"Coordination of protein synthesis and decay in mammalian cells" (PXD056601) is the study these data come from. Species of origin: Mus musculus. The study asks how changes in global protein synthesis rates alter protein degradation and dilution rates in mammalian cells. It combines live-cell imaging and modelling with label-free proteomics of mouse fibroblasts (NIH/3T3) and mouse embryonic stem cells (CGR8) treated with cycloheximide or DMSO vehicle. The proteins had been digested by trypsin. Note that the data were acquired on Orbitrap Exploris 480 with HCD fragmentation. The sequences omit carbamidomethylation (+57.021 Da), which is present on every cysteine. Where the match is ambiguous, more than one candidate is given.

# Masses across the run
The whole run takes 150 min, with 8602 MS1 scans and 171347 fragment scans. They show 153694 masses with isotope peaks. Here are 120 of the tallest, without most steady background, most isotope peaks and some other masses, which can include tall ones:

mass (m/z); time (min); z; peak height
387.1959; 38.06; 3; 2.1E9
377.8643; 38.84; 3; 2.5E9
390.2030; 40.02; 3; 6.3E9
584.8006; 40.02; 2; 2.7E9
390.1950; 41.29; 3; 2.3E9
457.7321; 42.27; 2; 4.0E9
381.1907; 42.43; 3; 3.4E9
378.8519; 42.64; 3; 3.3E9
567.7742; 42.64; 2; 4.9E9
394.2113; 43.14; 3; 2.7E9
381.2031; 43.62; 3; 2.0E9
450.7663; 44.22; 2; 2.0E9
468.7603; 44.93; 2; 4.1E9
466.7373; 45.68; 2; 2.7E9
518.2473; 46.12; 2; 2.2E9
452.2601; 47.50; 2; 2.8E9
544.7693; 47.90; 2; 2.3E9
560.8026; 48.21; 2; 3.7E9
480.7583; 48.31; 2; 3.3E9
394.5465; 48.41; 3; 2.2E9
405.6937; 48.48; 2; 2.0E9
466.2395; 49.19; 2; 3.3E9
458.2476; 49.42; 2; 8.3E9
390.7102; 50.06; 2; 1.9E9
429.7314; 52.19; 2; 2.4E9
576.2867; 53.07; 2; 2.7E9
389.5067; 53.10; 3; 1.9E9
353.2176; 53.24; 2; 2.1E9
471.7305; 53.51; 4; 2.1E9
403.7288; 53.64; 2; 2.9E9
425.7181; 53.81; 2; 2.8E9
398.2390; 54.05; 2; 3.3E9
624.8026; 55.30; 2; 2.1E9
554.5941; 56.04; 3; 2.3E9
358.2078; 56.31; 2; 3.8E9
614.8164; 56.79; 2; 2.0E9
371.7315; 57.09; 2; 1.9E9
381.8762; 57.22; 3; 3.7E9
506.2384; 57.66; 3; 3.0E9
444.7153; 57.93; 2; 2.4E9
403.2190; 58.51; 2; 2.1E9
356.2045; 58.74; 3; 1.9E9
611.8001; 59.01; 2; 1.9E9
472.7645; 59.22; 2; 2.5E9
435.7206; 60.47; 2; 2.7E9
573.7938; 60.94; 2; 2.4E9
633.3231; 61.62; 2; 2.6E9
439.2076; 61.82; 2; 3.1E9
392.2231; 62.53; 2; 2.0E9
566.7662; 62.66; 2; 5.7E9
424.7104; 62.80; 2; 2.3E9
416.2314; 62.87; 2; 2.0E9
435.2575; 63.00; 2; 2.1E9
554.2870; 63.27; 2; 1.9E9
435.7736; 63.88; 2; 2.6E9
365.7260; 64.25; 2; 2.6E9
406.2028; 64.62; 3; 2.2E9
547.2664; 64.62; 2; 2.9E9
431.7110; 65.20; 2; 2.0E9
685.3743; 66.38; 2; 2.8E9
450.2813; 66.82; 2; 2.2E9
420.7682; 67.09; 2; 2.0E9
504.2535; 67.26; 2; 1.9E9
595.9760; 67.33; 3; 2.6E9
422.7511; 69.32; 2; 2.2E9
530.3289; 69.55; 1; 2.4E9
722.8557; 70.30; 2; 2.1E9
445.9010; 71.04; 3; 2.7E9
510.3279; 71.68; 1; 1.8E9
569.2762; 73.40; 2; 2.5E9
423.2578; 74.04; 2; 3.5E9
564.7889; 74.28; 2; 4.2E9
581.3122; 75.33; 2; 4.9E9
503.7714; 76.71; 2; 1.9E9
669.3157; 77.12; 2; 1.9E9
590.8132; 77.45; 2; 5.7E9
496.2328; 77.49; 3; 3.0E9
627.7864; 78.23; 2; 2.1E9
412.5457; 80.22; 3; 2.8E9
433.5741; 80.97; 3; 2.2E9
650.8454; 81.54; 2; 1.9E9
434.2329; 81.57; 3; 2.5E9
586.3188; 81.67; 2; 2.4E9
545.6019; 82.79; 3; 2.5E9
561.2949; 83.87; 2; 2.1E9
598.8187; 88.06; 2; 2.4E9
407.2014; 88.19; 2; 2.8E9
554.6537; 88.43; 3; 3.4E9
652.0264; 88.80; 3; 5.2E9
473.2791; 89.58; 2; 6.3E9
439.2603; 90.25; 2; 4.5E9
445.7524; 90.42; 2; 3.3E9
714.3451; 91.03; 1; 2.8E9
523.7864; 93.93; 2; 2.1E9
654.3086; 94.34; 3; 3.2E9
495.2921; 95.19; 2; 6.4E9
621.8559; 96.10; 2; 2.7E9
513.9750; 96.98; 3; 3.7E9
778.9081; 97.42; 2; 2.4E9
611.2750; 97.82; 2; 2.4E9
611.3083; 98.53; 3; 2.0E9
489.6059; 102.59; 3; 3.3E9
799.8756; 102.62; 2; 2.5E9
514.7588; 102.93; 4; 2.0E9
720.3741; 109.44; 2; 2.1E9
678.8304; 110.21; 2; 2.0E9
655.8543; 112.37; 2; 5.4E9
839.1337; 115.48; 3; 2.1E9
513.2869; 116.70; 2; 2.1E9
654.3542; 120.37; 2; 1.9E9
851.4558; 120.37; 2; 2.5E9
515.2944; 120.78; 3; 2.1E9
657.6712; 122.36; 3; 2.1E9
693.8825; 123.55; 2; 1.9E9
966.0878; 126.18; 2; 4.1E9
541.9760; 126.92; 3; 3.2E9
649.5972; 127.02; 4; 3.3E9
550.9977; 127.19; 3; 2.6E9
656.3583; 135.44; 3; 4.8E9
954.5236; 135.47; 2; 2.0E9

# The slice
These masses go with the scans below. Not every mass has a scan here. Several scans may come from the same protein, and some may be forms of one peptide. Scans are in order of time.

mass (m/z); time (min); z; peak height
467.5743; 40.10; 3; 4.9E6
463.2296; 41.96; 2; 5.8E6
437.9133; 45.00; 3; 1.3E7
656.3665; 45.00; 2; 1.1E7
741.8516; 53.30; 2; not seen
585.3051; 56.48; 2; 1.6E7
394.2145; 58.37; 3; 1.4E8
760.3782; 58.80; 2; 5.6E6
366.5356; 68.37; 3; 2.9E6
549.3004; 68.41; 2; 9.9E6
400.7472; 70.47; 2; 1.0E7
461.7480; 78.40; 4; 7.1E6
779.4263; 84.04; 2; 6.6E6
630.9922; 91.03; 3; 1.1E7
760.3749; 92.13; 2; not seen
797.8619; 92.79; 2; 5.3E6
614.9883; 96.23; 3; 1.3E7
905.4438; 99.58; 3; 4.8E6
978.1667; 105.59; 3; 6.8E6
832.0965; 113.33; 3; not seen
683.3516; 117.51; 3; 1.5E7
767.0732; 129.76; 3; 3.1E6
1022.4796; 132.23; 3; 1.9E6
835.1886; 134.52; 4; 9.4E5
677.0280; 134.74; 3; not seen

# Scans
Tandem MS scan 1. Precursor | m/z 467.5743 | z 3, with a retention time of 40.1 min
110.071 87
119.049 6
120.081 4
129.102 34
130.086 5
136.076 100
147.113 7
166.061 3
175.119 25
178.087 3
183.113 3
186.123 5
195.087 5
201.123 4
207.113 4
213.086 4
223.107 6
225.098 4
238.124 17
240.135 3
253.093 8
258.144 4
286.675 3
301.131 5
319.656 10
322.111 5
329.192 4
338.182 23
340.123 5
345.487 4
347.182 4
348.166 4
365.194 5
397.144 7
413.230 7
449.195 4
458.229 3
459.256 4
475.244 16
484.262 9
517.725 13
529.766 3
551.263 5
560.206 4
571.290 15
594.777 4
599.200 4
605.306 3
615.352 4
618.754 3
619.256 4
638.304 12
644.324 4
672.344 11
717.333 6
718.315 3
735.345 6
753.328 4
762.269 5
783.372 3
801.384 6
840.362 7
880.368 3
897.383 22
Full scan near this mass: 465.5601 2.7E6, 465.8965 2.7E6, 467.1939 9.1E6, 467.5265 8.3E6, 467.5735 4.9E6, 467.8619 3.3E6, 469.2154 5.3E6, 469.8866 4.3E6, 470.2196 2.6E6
Peak identities: {"175.119": "y1 +R", "413.230": "y3 +TH", "207.113": "y3^2", "484.262": "y4 +A", "571.290": "y5 +S", "672.344": "y6 +T", "801.384": "y7 +E", "644.324": "y12^2", "365.194": "b7^2", "783.372": "y7-H2O", "110.071": "immonium H"}
Best candidate: IGKDSVETSATHR
Probability correct: 99%
Probably mixed in: YSDHGSDYHYR [z=3] - y2 338.182, y3 475.244, b5 560.206, y4 638.304, y5 753.328, b7 762.269, y6 840.362, y7 897.383

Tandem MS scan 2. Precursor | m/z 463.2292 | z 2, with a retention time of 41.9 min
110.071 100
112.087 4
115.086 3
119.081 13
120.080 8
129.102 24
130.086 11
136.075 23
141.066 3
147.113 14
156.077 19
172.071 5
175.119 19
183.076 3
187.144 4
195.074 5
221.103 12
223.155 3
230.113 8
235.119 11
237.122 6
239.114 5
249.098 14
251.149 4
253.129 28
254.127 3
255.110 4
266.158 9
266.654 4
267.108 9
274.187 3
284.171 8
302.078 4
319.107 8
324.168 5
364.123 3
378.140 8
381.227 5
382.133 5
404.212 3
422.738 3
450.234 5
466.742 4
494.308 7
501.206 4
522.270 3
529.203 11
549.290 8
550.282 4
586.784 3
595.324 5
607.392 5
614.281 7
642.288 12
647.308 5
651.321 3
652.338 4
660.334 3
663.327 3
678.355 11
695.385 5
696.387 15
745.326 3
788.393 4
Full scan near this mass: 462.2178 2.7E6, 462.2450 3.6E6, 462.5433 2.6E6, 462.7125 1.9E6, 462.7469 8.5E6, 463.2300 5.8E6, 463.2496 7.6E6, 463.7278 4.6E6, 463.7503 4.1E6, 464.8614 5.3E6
Peak identities: {"147.113": "y1 +K", "284.171": "y2 +H", "788.393": "y6", "267.108": "b2 +HE", "382.133": "b3 +D", "529.203": "b4 +F", "642.288": "b5 +L", "129.102": "y1-H2O", "130.086": "y1-NH3", "266.158": "y2-H2O", "249.098": "b2-H2O", "364.123": "b3-H2O", "239.114": "a2", "501.206": "a4", "110.071": "immonium H", "120.080": "immonium F"}
Best candidate: HEDFLHK
Probability correct: 99%

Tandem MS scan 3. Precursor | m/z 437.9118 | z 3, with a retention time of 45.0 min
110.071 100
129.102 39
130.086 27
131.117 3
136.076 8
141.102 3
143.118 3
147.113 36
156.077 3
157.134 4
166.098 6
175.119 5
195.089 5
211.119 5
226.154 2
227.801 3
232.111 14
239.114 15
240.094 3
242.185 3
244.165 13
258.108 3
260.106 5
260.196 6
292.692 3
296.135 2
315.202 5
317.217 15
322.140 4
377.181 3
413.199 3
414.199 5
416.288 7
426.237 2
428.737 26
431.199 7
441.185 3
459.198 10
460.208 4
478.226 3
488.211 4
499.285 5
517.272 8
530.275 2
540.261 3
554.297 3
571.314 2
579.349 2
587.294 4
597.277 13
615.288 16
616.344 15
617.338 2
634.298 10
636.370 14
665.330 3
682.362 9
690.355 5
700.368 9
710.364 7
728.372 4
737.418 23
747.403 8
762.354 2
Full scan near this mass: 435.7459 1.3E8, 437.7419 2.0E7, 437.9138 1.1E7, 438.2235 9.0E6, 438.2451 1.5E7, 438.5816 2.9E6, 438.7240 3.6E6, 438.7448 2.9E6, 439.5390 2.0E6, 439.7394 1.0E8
Peak identities: {"147.113": "y1 +K", "244.165": "y2 +P", "315.202": "y3 +A", "571.314": "y5 +QQ", "700.368": "y6 +E", "242.185": "b2 +LK", "499.285": "b4 +QE", "129.102": "y1-H2O", "130.086": "y1-NH3", "226.154": "y2-H2O", "426.237": "y4-NH3", "554.297": "y5-NH3"}
Best candidate: LKQEIEQQAPK
Probability correct: 99%

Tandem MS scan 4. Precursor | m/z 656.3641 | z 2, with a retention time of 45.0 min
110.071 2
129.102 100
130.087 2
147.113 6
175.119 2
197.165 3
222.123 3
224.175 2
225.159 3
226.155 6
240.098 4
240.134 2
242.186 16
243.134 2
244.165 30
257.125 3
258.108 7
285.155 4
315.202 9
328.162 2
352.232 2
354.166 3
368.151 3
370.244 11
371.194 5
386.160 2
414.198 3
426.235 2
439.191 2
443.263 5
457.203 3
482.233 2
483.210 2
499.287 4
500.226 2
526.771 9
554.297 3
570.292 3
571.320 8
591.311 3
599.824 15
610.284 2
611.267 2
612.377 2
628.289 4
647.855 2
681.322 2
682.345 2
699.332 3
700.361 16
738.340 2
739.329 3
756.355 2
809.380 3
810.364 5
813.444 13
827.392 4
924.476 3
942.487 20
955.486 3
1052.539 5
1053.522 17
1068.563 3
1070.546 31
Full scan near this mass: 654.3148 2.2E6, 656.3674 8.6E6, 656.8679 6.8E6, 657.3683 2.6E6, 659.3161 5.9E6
Same neutral mass as scan 3, in a different charge state and at about the same time. The peaks in common include scan 3's b2, b4, y1, y2, y3, y5 and y6.
Peak identities: {"147.113": "y1 +K", "244.165": "y2 +P", "315.202": "y3 +A", "443.263": "y4 +Q", "571.320": "y5 +Q", "700.361": "y6 +E", "813.444": "y7 +I", "942.487": "y8 +E", "1070.546": "y9 +Q", "599.824": "y10^2 +K", "242.186": "b2 +LK", "370.244": "b3 +Q", "499.287": "b4 +E", "612.377": "b5 +I", "1068.563": "b9", "129.102": "y1-H2O", "130.087": "y1-NH3", "226.155": "y2-H2O", "426.235": "y4-NH3", "554.297": "y5-NH3", "682.345": "y6-H2O", "924.476": "y8-H2O", "1052.539": "y9-H2O", "1053.522": "y9-NH3", "526.771": "y9-H2O^2", "591.311": "y10-NH3^2", "224.175": "b2-H2O", "225.159": "b2-NH3", "352.232": "b3-H2O", "647.855": "prec-NH3^2", "240.098": "int QE-H2O", "243.134": "int EI", "257.125": "int QQ", "258.108": "int QE", "328.162": "int QQA", "371.194": "int QEI", "457.203": "int EQQA"}
Best candidate: LKQEIEQQAPK
Probability correct: 99%

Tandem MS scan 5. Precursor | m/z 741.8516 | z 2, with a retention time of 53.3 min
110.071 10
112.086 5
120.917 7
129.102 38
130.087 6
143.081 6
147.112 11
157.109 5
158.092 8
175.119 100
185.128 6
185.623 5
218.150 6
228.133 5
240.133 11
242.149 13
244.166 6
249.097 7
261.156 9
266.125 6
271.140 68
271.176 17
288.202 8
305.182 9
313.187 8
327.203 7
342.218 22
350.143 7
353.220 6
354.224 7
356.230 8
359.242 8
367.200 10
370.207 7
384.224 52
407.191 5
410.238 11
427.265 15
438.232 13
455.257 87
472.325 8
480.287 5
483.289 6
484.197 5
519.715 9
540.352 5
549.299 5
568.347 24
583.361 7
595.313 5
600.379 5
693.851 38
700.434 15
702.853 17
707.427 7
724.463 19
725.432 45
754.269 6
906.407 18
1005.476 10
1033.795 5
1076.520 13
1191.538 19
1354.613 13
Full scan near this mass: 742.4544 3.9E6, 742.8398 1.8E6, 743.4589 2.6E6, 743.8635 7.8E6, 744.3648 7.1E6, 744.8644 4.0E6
Peak identities: {"175.119": "y1 +R", "906.407": "y7", "1005.476": "y8 +V", "1076.520": "y9 +A", "1191.538": "y10 +D", "1354.613": "y11 +Y", "407.191": "b3 +KYD", "157.109": "y1-H2O", "158.092": "y1-NH3", "112.086": "immonium R-NH3"}
Best candidate: KYDAVCQINSER
Probability correct: 99%

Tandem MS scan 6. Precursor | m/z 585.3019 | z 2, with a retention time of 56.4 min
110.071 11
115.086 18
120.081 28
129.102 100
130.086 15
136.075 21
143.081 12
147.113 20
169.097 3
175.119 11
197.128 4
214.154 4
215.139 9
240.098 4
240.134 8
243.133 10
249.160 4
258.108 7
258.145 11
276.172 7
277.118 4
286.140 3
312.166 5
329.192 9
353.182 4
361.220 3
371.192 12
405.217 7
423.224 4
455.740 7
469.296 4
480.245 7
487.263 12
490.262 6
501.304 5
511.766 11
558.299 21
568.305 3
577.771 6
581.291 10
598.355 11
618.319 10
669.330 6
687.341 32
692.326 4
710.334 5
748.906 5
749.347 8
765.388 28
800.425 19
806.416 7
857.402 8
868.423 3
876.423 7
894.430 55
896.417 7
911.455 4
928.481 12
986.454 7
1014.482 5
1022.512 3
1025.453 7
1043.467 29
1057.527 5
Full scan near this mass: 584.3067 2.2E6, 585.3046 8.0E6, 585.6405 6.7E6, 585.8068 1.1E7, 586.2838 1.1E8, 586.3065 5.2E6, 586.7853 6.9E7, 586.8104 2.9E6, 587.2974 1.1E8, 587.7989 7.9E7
Peak identities: {"175.119": "y1 +R", "361.220": "y3 +VS", "490.262": "y4 +E", "618.319": "y5 +Q", "765.388": "y6 +F", "894.430": "y7 +E", "511.766": "y8^2 +K", "276.172": "b2 +FK", "405.217": "b3 +E", "876.423": "y7-H2O", "120.081": "immonium F"}
Best candidate: FKEFQEVSR
Probability correct: 99%
Probably mixed in: KGEFETGFEK [z=2] - y1 147.113, y3 423.224, y4 480.245, y5 581.291, b6 692.326, y6 710.334, b7 749.347, y7 857.402, b8 896.417, b9 1025.453, y9 1043.467

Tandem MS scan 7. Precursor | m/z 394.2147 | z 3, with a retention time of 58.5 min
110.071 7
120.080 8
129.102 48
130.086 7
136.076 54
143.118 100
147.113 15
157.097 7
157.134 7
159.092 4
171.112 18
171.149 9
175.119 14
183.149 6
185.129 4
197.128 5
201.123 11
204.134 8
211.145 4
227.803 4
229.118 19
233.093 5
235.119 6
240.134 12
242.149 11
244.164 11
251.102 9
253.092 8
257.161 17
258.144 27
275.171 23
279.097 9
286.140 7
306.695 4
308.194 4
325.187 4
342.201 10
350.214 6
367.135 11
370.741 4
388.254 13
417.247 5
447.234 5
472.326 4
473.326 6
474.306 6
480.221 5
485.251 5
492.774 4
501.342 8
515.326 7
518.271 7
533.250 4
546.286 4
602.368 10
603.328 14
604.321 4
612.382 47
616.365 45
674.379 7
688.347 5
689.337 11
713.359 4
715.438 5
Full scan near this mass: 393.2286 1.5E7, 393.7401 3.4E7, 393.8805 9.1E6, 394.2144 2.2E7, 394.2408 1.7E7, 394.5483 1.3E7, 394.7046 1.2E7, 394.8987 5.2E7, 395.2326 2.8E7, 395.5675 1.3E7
Peak identities: {"147.113": "y1 +K", "204.134": "y2 +G", "447.234": "y4 +GW", "518.271": "y5 +A", "485.251": "y9^2", "211.145": "b2 +LP", "129.102": "y1-H2O", "130.086": "y1-NH3", "183.149": "a2", "110.071": "immonium H", "159.092": "immonium W"}
Best candidate: LPHQSVAGWGK via the M+1 peak
Probability correct: 60%
Could also be: another sequence or form (40%)

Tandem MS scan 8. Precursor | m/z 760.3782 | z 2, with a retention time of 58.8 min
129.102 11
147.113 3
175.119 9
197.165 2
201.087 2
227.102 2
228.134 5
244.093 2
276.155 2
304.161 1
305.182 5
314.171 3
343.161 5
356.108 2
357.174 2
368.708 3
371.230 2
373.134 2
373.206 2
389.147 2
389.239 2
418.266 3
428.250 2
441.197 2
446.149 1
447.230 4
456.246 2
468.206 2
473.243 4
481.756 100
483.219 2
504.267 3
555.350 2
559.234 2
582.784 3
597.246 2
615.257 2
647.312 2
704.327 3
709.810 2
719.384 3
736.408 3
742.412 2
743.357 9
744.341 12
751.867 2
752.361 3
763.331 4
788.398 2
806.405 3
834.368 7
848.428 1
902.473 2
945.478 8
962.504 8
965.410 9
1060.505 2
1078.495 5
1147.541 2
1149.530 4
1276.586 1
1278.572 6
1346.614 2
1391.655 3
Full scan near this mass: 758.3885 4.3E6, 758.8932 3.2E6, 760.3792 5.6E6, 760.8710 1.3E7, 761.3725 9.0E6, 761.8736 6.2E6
Peak identities: {"175.119": "y1 +R", "447.230": "y4 +SAN", "763.331": "y7 +SND", "834.368": "y8 +A", "965.410": "y9 +M", "1078.495": "y10 +L", "1149.530": "y11 +A", "1278.572": "y12 +E", "1391.655": "y13 +L", "371.230": "b3 +KLE", "555.350": "b5 +AL", "751.867": "prec-NH3^2", "752.361": "prec-NH3^2 isotope"}
Best candidate: KLEALMASNDSANR
Probability correct: 99%

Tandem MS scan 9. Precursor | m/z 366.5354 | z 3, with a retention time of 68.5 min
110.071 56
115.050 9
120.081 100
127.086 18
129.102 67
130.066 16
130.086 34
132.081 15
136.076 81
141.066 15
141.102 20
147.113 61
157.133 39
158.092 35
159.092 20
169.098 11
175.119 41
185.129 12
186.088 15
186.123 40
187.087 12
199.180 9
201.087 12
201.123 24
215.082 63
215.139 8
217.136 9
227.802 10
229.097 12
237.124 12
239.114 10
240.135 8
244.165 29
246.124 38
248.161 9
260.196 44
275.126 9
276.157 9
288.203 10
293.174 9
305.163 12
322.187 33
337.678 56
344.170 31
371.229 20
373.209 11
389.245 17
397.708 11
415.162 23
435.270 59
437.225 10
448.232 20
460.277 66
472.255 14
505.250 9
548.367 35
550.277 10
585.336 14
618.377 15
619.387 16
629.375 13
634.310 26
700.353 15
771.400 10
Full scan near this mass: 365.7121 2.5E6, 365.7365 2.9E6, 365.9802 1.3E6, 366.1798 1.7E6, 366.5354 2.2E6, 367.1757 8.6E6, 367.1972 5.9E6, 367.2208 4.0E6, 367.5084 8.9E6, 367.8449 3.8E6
Peak identities: {"147.113": "y1 +K", "248.161": "y2 +T", "472.255": "y4 +SH", "585.336": "y5 +L", "293.174": "y5^2", "771.400": "y7 +AD", "129.102": "y1-H2O", "130.086": "y1-NH3", "186.123": "a2", "110.071": "immonium H"}
Best candidate: NVLADLSHTK
Probability correct: 99%

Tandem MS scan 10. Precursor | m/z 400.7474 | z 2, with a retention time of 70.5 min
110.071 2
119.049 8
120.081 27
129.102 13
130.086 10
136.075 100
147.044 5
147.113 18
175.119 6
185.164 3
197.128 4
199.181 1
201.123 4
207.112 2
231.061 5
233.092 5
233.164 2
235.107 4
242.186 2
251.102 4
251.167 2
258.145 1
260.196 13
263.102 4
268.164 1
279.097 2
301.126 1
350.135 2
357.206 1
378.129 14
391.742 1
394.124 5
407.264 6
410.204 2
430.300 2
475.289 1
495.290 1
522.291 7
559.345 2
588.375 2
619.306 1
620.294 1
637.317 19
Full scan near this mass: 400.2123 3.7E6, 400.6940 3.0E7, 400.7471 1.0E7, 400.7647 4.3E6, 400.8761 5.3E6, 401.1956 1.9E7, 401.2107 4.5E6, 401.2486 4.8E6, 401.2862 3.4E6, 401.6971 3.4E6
Peak identities: {"147.113": "y1 +K", "260.196": "y2 +L", "430.300": "y4 +GI", "559.345": "y5 +E", "129.102": "y1-H2O", "130.086": "y1-NH3", "242.186": "y2-H2O", "410.204": "b4-H2O", "391.742": "prec-H2O^2"}
Best candidate: QLEGILK
Probability correct: 90%

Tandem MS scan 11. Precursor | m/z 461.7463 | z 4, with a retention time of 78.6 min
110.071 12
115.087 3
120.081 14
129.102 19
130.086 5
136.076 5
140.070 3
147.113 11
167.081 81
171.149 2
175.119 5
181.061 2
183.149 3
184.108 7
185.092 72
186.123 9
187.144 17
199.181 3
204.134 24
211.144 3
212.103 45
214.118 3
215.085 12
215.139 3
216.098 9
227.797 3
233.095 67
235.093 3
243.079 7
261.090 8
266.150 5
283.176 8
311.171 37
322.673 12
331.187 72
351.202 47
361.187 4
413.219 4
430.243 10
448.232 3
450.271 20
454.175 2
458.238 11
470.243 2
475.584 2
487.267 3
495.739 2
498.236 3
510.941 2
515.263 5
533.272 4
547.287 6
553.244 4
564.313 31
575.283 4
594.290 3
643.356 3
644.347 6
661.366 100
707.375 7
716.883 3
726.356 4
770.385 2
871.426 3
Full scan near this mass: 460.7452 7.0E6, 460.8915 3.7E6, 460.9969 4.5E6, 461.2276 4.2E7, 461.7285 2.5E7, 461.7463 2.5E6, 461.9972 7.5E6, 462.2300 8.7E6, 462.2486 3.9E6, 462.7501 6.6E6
Peak identities: {"175.119": "y1 +R", "770.385": "y6", "871.426": "y7 +T", "716.883": "y12^2", "216.098": "b2 +SQ", "495.739": "y8-H2O^2", "110.071": "immonium H"}
Best candidate: SQVPPLLTHTEELSHR
Probability correct: 90%
Probably mixed in: EMPNVFGK [z=2] - y1 147.113, y2 204.134, b2 261.090, y3 351.202, y4 450.271, y5 564.313, y6 661.366

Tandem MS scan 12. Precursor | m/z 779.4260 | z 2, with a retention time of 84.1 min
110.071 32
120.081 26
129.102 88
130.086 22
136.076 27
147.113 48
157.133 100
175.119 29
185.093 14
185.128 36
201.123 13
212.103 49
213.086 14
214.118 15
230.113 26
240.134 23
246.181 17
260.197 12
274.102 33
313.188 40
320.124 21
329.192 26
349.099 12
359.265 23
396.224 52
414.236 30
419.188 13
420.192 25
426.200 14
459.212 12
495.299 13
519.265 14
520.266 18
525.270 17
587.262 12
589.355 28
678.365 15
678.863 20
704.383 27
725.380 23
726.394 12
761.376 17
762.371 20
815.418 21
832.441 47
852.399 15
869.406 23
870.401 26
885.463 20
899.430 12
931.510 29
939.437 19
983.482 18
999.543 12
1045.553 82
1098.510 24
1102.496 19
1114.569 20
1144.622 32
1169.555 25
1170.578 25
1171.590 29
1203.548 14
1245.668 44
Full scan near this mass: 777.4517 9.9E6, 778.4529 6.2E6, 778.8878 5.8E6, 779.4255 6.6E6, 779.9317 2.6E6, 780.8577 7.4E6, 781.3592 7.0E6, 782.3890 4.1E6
Peak identities: {"147.113": "y1 +K", "246.181": "y2 +V", "359.265": "y3 +L", "589.355": "y5 +TE", "704.383": "y6 +D", "832.441": "y7 +Q", "931.510": "y8 +V", "1045.553": "y9 +N", "1144.622": "y10 +V", "1245.668": "y11 +T", "185.128": "b2 +AI", "313.188": "b3 +Q", "414.236": "b4 +T", "129.102": "y1-H2O", "130.086": "y1-NH3", "815.418": "y7-NH3", "678.365": "y12-H2O^2", "396.224": "b4-H2O", "157.133": "a2", "201.123": "int TV", "212.103": "int QT-H2O", "214.118": "int VN", "230.113": "int QT", "459.212": "int DTEL", "678.863": "y12-H2O^2 isotope"}
Best candidate: AIQTVNVQDTELVK
Probability correct: 99%

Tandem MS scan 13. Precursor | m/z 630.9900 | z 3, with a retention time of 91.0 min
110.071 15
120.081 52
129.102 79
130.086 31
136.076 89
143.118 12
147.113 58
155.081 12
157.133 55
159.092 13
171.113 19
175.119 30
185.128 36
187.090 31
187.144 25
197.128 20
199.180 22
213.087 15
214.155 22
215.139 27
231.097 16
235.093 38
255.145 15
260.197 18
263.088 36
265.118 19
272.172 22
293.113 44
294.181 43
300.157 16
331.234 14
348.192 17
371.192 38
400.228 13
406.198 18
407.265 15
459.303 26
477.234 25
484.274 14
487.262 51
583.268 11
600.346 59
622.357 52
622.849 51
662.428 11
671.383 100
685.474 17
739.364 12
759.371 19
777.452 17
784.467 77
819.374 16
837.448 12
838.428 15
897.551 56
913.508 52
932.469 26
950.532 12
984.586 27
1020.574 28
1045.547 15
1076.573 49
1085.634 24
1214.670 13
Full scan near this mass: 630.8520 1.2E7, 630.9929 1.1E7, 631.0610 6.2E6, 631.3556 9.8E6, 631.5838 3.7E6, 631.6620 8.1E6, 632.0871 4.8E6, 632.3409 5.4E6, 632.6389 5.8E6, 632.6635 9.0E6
Peak identities: {"175.119": "y1 +R", "459.303": "y4 +GVK", "685.474": "y6 +LI", "897.551": "y8 +PD", "984.586": "y9 +S", "1085.634": "y10 +T", "1214.670": "y11 +E", "263.088": "b2 +MM", "235.093": "a2"}
Best candidate: MMLATEETSPDLIGVKR
Probability correct: 90%
Probably mixed in: AIYELAISQPR [z=2] - b2 185.128, y2 272.172, b3 348.192, y3 400.228, b4 477.234, y4 487.262, y5 600.346, y6 671.383, y7 784.467, y8 913.508, y9 1076.573

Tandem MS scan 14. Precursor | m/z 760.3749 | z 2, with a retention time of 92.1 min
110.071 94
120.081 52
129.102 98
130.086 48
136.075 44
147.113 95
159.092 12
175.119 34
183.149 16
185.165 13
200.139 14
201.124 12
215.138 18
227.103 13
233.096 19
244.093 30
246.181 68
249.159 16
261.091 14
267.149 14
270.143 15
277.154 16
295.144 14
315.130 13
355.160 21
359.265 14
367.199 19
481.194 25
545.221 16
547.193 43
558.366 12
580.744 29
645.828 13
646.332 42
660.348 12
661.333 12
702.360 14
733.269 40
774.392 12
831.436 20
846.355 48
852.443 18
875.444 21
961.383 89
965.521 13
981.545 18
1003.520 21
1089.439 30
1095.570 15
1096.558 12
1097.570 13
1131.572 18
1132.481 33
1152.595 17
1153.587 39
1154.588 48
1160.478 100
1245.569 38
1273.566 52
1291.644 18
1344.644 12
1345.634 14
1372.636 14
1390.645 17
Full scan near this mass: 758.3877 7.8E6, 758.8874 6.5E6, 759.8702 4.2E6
Peak identities: {"147.113": "y1 +K", "246.181": "y2 +V", "359.265": "y3 +I", "558.366": "y5 +QA", "702.360": "y11^2", "547.193": "b4", "733.269": "b5 +W", "846.355": "b6 +I", "961.383": "b7 +D", "481.194": "b7^2", "1089.439": "b8 +Q", "545.221": "b8^2", "1160.478": "b9 +A", "580.744": "b9^2", "1273.566": "b10 +I", "1372.636": "b11 +V", "129.102": "y1-H2O", "130.086": "y1-NH3", "1132.481": "a9", "1245.569": "a10", "1344.644": "a11", "244.093": "int DQ", "315.130": "int DQA", "159.092": "immonium W"}
Best candidate: DRCDWIDQAIVK via the M+1 peak
Probability correct: 99%

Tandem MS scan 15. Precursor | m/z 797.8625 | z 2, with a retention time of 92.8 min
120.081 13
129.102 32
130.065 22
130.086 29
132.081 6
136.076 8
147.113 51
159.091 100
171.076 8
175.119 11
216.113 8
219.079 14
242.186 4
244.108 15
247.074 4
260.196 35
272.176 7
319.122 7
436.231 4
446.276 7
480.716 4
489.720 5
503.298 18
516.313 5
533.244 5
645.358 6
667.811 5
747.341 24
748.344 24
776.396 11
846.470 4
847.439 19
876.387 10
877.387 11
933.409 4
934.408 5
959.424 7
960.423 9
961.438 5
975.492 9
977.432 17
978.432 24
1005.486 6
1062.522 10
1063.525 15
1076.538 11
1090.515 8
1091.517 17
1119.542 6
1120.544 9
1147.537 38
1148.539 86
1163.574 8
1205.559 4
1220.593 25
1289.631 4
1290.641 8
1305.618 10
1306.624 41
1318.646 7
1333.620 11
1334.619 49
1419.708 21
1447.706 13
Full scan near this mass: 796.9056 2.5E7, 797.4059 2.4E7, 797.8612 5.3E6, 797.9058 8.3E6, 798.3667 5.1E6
Peak identities: {"175.119": "y1 +R", "516.313": "y4 +EIV", "645.358": "y5 +E", "776.396": "y6 +M", "847.439": "y7 +A", "975.492": "y8 +Q", "1076.538": "y9 +T", "1163.574": "y10 +S", "1220.593": "y11 +G", "247.074": "b2 +DM", "219.079": "a2"}
Best candidate: DMQGSTQAMEEIVR
Probability correct: 90%
Probably mixed in: FNRDVDETIGWIK [z=2] - y1 147.113, y2 260.196, y3 446.276, y4 503.298, b4 533.244, b6 747.341, y7 846.470, b7 876.387, b8 977.432, b9 1090.515, b10 1147.537, b11 1333.620

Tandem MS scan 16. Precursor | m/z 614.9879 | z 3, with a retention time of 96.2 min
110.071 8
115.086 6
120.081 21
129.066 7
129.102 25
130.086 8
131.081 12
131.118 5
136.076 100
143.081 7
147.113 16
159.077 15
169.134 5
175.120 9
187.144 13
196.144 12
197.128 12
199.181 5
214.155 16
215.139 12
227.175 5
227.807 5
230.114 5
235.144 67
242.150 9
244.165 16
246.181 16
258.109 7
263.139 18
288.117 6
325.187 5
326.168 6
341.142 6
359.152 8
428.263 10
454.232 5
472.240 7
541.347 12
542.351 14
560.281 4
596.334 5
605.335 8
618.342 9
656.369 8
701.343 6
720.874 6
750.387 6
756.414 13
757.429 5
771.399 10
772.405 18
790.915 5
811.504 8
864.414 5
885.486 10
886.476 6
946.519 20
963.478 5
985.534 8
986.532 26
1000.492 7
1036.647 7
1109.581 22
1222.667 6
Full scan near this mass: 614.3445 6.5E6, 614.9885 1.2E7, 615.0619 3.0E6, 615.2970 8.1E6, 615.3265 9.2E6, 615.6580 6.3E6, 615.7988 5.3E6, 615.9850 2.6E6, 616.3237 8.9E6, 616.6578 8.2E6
Peak identities: {"147.113": "y1 +K", "246.181": "y2 +V", "618.342": "y5 +KED", "946.519": "y8 +SQI", "1109.581": "y9 +Y", "1222.667": "y10 +L", "790.915": "y14^2", "263.139": "b2 +YV", "129.102": "y1-H2O", "130.086": "y1-NH3", "472.240": "y4-H2O", "235.144": "a2", "242.150": "int VAA", "258.109": "int AAD", "288.117": "int ADT", "136.076": "immonium Y"}
Best candidate: YVAADTLYSQIKEDVK
Probability correct: 90%

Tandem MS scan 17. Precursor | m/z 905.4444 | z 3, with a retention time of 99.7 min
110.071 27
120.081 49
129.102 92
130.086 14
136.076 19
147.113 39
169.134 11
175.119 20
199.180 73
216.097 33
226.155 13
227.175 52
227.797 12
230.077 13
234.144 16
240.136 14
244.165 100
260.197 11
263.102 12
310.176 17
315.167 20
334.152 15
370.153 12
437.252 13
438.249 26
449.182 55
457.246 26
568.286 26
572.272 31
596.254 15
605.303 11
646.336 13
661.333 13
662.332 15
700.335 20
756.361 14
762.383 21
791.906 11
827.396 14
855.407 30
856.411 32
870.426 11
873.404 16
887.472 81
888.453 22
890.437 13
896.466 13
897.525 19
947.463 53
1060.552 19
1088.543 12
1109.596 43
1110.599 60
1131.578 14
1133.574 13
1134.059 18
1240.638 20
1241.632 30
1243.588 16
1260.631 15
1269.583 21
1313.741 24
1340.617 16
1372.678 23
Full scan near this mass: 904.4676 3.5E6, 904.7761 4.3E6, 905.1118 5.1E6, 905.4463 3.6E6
Peak identities: {"147.113": "y1 +K", "244.165": "y2 +P", "661.333": "y6", "762.383": "y7 +T", "890.437": "y8 +Q", "947.463": "y9 +G", "1060.552": "y10 +L", "1131.578": "y11 +A", "1260.631": "y12 +E", "1243.588": "y23^2", "227.175": "b2 +LL", "129.102": "y1-H2O", "130.086": "y1-NH3", "226.155": "y2-H2O", "873.404": "y8-NH3", "199.180": "a2", "120.081": "immonium F", "136.076": "immonium Y", "662.332": "y6 isotope"}
Best candidate: LLFDGYATEKDQAEALGQTSCAVPK via the M+2 peak
Probability correct: 90%

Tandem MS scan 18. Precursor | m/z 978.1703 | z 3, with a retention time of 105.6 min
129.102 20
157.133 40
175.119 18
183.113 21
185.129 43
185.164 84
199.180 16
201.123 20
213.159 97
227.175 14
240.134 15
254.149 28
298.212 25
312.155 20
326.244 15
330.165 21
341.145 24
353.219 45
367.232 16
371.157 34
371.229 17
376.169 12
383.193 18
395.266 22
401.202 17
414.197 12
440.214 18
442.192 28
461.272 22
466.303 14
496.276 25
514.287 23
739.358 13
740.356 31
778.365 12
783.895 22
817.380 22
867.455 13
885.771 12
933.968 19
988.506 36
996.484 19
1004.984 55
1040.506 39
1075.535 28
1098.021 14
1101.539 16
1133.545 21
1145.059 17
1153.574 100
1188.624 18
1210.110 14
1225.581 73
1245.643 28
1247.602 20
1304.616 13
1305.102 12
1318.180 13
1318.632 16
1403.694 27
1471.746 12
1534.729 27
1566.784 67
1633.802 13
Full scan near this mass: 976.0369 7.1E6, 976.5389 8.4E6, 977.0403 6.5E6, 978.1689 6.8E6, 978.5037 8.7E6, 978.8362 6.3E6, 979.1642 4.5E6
Peak identities: {"175.119": "y1 +R", "778.365": "y7", "988.506": "y9 +PI", "1075.535": "y10 +S", "1188.624": "y11 +I", "1245.643": "y12 +G", "1566.784": "y15 +PSH", "783.895": "y15^2", "933.968": "y18^2 +SNV", "1153.574": "y22^2", "1210.110": "y23^2 +L", "185.129": "b2 +AI", "298.212": "b3 +L", "514.287": "b5 +SE", "1145.059": "y22-NH3^2", "367.232": "b4-H2O", "496.276": "b5-H2O", "157.133": "a2", "312.155": "int LSE-H2O", "330.165": "int LSE", "341.145": "int PNE", "440.214": "int PNEV"}
Best candidate: AILSELPNEVSNVPSHGISPISNSSEVR
Probability correct: 90%
Probably mixed in: VIISAPSADAPMFVMGVNHEKYDNSLK [z=3] - b2 213.159, b3 326.244, y4 461.272, y6 739.358, y7 867.455, y10 1247.602, y12 1403.694, y13 1534.729, y14 1633.802

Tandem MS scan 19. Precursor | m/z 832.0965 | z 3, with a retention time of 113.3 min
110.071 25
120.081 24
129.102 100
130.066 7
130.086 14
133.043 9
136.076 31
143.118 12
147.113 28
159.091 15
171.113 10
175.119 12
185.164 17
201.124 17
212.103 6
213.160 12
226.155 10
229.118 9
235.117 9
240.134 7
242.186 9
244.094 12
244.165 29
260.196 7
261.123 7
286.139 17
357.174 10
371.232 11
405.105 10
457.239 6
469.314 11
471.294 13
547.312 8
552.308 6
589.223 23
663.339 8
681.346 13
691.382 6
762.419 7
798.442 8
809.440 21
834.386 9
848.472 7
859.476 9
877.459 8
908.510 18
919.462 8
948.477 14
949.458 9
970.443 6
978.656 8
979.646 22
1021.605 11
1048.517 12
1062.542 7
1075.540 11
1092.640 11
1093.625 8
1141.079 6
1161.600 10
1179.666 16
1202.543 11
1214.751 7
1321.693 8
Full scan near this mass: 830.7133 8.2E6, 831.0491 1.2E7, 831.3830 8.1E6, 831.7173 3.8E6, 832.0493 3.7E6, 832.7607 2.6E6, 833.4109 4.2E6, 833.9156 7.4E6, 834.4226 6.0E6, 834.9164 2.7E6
Peak identities: {"147.113": "y1 +K", "260.196": "y2 +L", "552.308": "y4 +EY", "681.346": "y5 +E", "809.440": "y6 +K", "908.510": "y7 +V", "1021.605": "y8 +L", "1092.640": "y9 +A", "1179.666": "y10 +S", "1062.542": "y18^2", "242.186": "b2 +IK", "371.232": "b3 +E", "798.442": "b7", "1202.543": "b10 +CED", "129.102": "y1-H2O", "130.086": "y1-NH3", "663.339": "y5-H2O", "457.239": "int KEAQ", "133.043": "immonium C(cam)", "136.076": "immonium Y"}
Best candidate: IKEAQEVCEDLSALVKEEYLK
Probability correct: 99%

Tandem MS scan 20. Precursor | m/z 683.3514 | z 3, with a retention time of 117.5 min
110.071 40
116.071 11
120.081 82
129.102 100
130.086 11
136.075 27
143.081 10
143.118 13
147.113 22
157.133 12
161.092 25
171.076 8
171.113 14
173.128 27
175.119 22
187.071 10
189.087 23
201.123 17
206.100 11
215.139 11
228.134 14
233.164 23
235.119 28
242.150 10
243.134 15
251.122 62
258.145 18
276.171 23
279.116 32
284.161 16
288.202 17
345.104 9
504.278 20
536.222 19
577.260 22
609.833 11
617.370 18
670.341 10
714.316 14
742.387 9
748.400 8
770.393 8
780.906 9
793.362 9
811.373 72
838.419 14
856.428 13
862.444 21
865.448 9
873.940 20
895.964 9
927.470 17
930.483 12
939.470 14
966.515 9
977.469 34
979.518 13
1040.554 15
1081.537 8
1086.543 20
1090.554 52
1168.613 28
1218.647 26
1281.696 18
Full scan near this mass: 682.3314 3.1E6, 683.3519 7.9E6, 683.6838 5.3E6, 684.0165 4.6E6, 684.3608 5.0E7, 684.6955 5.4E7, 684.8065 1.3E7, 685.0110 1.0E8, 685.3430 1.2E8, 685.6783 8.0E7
Peak identities: {"175.119": "y1 +R", "288.202": "y2 +L", "504.278": "y4 +SE", "748.400": "y6 +ML", "862.444": "y7 +N", "977.469": "y8 +D", "1090.554": "y9 +L", "1218.647": "y10 +K", "609.833": "y10^2", "780.906": "y13^2 +DNL", "838.419": "y14^2 +D", "873.940": "y15^2 +A", "930.483": "y16^2 +L", "189.087": "b2 +TS", "171.076": "b2-H2O", "284.161": "b3-H2O", "161.092": "a2", "345.104": "int DDN"}
Best candidate: TSLADDNLKLDNMLSELR
Probability correct: 99%

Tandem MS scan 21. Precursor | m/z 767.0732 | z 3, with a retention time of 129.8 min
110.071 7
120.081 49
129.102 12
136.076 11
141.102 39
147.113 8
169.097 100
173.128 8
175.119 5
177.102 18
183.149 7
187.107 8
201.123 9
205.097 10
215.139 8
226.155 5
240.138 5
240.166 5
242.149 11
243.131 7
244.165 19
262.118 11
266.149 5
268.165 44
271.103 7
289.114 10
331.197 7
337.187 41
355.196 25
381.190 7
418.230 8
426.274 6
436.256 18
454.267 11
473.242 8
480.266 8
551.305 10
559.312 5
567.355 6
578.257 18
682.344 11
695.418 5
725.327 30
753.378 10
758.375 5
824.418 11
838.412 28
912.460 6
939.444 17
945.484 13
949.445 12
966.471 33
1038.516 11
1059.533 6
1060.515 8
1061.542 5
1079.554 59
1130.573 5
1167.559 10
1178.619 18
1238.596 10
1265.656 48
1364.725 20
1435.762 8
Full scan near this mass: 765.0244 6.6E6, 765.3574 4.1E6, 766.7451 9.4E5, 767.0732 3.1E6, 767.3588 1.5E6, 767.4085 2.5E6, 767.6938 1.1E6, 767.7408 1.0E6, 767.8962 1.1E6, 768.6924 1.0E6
Peak identities: {"147.113": "y1 +K", "945.484": "y8", "1060.515": "y9 +D", "243.131": "b2 +EL", "473.242": "b4 +MV", "129.102": "y1-H2O", "215.139": "a2"}
Best candidate: ELMVSVLGPLSIDPNMLNTQK
Probability correct: 75%
Could also be: another sequence or form (25%)

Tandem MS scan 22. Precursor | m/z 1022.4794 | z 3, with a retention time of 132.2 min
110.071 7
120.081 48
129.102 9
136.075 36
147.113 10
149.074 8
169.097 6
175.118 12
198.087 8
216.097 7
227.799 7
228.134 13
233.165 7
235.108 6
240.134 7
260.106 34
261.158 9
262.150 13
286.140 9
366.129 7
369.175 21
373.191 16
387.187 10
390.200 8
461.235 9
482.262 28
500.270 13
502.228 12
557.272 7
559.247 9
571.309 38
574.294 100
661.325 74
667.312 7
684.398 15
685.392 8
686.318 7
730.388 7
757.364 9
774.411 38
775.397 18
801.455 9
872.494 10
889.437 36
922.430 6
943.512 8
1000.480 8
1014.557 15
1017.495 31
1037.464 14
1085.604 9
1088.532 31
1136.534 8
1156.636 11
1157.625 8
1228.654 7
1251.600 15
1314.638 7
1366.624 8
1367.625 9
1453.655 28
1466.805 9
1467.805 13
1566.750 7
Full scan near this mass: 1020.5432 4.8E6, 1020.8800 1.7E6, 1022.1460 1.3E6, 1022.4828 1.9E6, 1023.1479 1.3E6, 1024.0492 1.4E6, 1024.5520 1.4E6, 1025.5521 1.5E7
Peak identities: {"175.118": "y1 +R", "262.150": "y2 +S", "574.294": "y5 +PSQ", "661.325": "y6 +S", "774.411": "y7 +L", "889.437": "y8 +D", "1017.495": "y9 +Q", "1088.532": "y10 +A", "1251.600": "y11 +Y", "1366.624": "y12 +D", "1453.655": "y13 +S", "1566.750": "y14 +I", "260.106": "b2 +MQ", "373.191": "b3 +L", "502.228": "b4 +E", "922.430": "b8", "1037.464": "b9 +D", "1136.534": "b10 +V", "557.272": "y5-NH3", "1000.480": "y9-NH3", "686.318": "b6-H2O", "757.364": "b7-H2O", "198.087": "int QS-H2O", "216.097": "int QS", "228.134": "int VQ", "233.165": "int FI-CO", "235.108": "int SF", "261.158": "int FI", "366.129": "int SDY", "120.081": "immonium F", "136.075": "immonium Y", "1367.625": "y12 isotope"}
Best candidate: MQLETTAFDVQSFISDYAQDLSPSQSR via the M+1 peak
Probability correct: 98%

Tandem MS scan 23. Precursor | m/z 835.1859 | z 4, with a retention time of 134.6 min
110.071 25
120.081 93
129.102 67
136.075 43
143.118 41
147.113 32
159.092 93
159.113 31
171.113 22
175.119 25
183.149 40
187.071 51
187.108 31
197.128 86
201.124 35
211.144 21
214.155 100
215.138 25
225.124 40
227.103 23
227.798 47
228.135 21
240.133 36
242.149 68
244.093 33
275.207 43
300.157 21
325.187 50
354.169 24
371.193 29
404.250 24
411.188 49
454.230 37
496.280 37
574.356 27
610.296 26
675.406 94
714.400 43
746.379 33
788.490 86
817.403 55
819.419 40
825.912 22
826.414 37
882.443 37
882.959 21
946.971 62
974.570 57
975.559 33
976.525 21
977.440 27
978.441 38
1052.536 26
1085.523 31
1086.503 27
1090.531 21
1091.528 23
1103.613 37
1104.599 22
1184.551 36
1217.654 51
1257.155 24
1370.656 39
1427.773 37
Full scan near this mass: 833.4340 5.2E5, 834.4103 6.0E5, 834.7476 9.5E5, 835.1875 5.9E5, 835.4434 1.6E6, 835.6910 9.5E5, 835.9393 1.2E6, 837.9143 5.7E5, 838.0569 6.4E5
Peak identities: {"147.113": "y1 +K", "275.207": "y2 +K", "404.250": "y3 +E", "574.356": "y5 +AV", "675.406": "y6 +T", "788.490": "y7 +L", "974.570": "y8 +W", "1103.613": "y9 +E", "1217.654": "y10 +N", "714.400": "y12^2 +PL", "242.149": "b2 +QL", "371.193": "b3 +E", "129.102": "y1-H2O", "225.124": "b2-NH3", "354.169": "b3-NH3", "411.188": "b4-NH3", "825.912": "b15-H2O^2", "882.443": "b16-H2O^2", "946.971": "b17-H2O^2", "1052.536": "b19-NH3^2", "214.155": "a2", "143.118": "int GI-CO", "159.113": "int SV-CO", "171.113": "int GI", "183.149": "int PL-CO", "187.071": "int EG", "187.108": "int SV", "197.128": "int TL-H2O", "201.124": "int IS", "211.144": "int PL", "215.138": "int TL", "227.103": "int EP", "228.135": "int LN", "244.093": "int NE", "300.157": "int LEG", "325.187": "int PLN", "454.230": "int EPLN", "110.071": "immonium H", "120.081": "immonium F", "159.092": "immonium W", "826.414": "b15-H2O^2 isotope"}
Best candidate: QLEGISVVAQEFHETLEPLNEWLTAVEKK
Probability correct: 90%

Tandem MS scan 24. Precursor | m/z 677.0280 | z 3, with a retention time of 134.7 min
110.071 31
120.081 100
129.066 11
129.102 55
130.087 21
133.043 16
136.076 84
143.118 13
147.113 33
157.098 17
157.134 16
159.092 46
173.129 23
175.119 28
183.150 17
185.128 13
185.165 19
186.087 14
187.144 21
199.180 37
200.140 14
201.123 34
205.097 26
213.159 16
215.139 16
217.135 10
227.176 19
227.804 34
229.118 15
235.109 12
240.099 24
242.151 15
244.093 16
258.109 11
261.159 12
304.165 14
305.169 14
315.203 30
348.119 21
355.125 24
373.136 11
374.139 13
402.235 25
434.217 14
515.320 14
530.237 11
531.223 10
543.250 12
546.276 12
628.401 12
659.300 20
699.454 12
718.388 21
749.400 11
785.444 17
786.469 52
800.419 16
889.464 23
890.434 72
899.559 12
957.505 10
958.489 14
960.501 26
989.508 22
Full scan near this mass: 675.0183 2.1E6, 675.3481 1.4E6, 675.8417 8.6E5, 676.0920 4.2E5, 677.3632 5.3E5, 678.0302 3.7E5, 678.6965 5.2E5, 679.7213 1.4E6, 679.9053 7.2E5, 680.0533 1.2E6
Peak identities: {"147.113": "y1 +K", "315.203": "y3 +PA", "402.235": "y4 +S", "515.320": "y5 +I", "628.401": "y6 +L", "699.454": "y7 +A", "786.469": "y8 +S", "899.559": "y9 +L", "186.087": "b2 +AN", "543.250": "b6", "129.102": "y1-H2O", "130.087": "y1-NH3", "200.140": "y2-H2O", "201.123": "y2-NH3", "133.043": "immonium C(cam)"}
Best candidate: ANNSGVSLCNLLSALISPAK
Probability correct: 99%

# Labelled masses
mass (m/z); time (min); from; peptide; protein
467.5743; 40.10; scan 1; IGKDSVETSATHR; Dst
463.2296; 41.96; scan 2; HEDFLHK; Dst
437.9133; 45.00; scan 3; LKQEIEQQAPK; Dst
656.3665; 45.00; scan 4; LKQEIEQQAPK; Dst
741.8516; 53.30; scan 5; KYDAVCQINSER; Dst
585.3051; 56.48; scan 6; FKEFQEVSR; Dst
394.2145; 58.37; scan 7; LPHQSVAGWGK via the M+1 peak (uncertain); Dst, if the peptide is right
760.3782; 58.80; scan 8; KLEALMASNDSANR; Dst
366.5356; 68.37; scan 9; NVLADLSHTK; Dst
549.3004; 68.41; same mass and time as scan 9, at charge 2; NVLADLSHTK; Dst
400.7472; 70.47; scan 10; QLEGILK; Dst
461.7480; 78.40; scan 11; SQVPPLLTHTEELSHR; Dst
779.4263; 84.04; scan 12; AIQTVNVQDTELVK; Dst
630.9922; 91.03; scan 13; MMLATEETSPDLIGVKR; Dst
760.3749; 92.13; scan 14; DRCDWIDQAIVK via the M+1 peak; Dst
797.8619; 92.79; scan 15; DMQGSTQAMEEIVR; Dst
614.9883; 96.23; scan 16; YVAADTLYSQIKEDVK; Dst
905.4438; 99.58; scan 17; LLFDGYATEKDQAEALGQTSCAVPK via the M+2 peak; Dst
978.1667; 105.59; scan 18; AILSELPNEVSNVPSHGISPISNSSEVR; Dst
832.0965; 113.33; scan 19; IKEAQEVCEDLSALVKEEYLK; Dst
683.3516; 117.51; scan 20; TSLADDNLKLDNMLSELR; Dst
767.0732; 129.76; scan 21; ELMVSVLGPLSIDPNMLNTQK (uncertain); Dst, if the peptide is right
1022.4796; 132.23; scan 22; MQLETTAFDVQSFISDYAQDLSPSQSR via the M+1 peak; Dst
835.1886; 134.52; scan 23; QLEGISVVAQEFHETLEPLNEWLTAVEKK; Dst
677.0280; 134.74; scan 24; ANNSGVSLCNLLSALISPAK; Dst

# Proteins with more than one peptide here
- Scans 1, 2, 3, 4, 5, 6, 8, 9, 10, 11, 12, 13, 14, 15, 16, 17, 18, 19, 20, 22, 23 and 24: 21 peptides of Dystonin (Dst, Q91ZU6). These scans cover residues 2819-2834, 3120-3147, 3211-3235, 3441-3447, 3464-3477, 3485-3521, 3618-3631, 3931-3943, 4362-4381, 4657-4668, 4713-4744, 4750-4756, 4995-5003, 5151-5164, 5168-5184, 5426-5454, 5739-5750, 5841-5856 and 6597-6614 of its 7393 residues. Scans 7 and 21 may belong here too.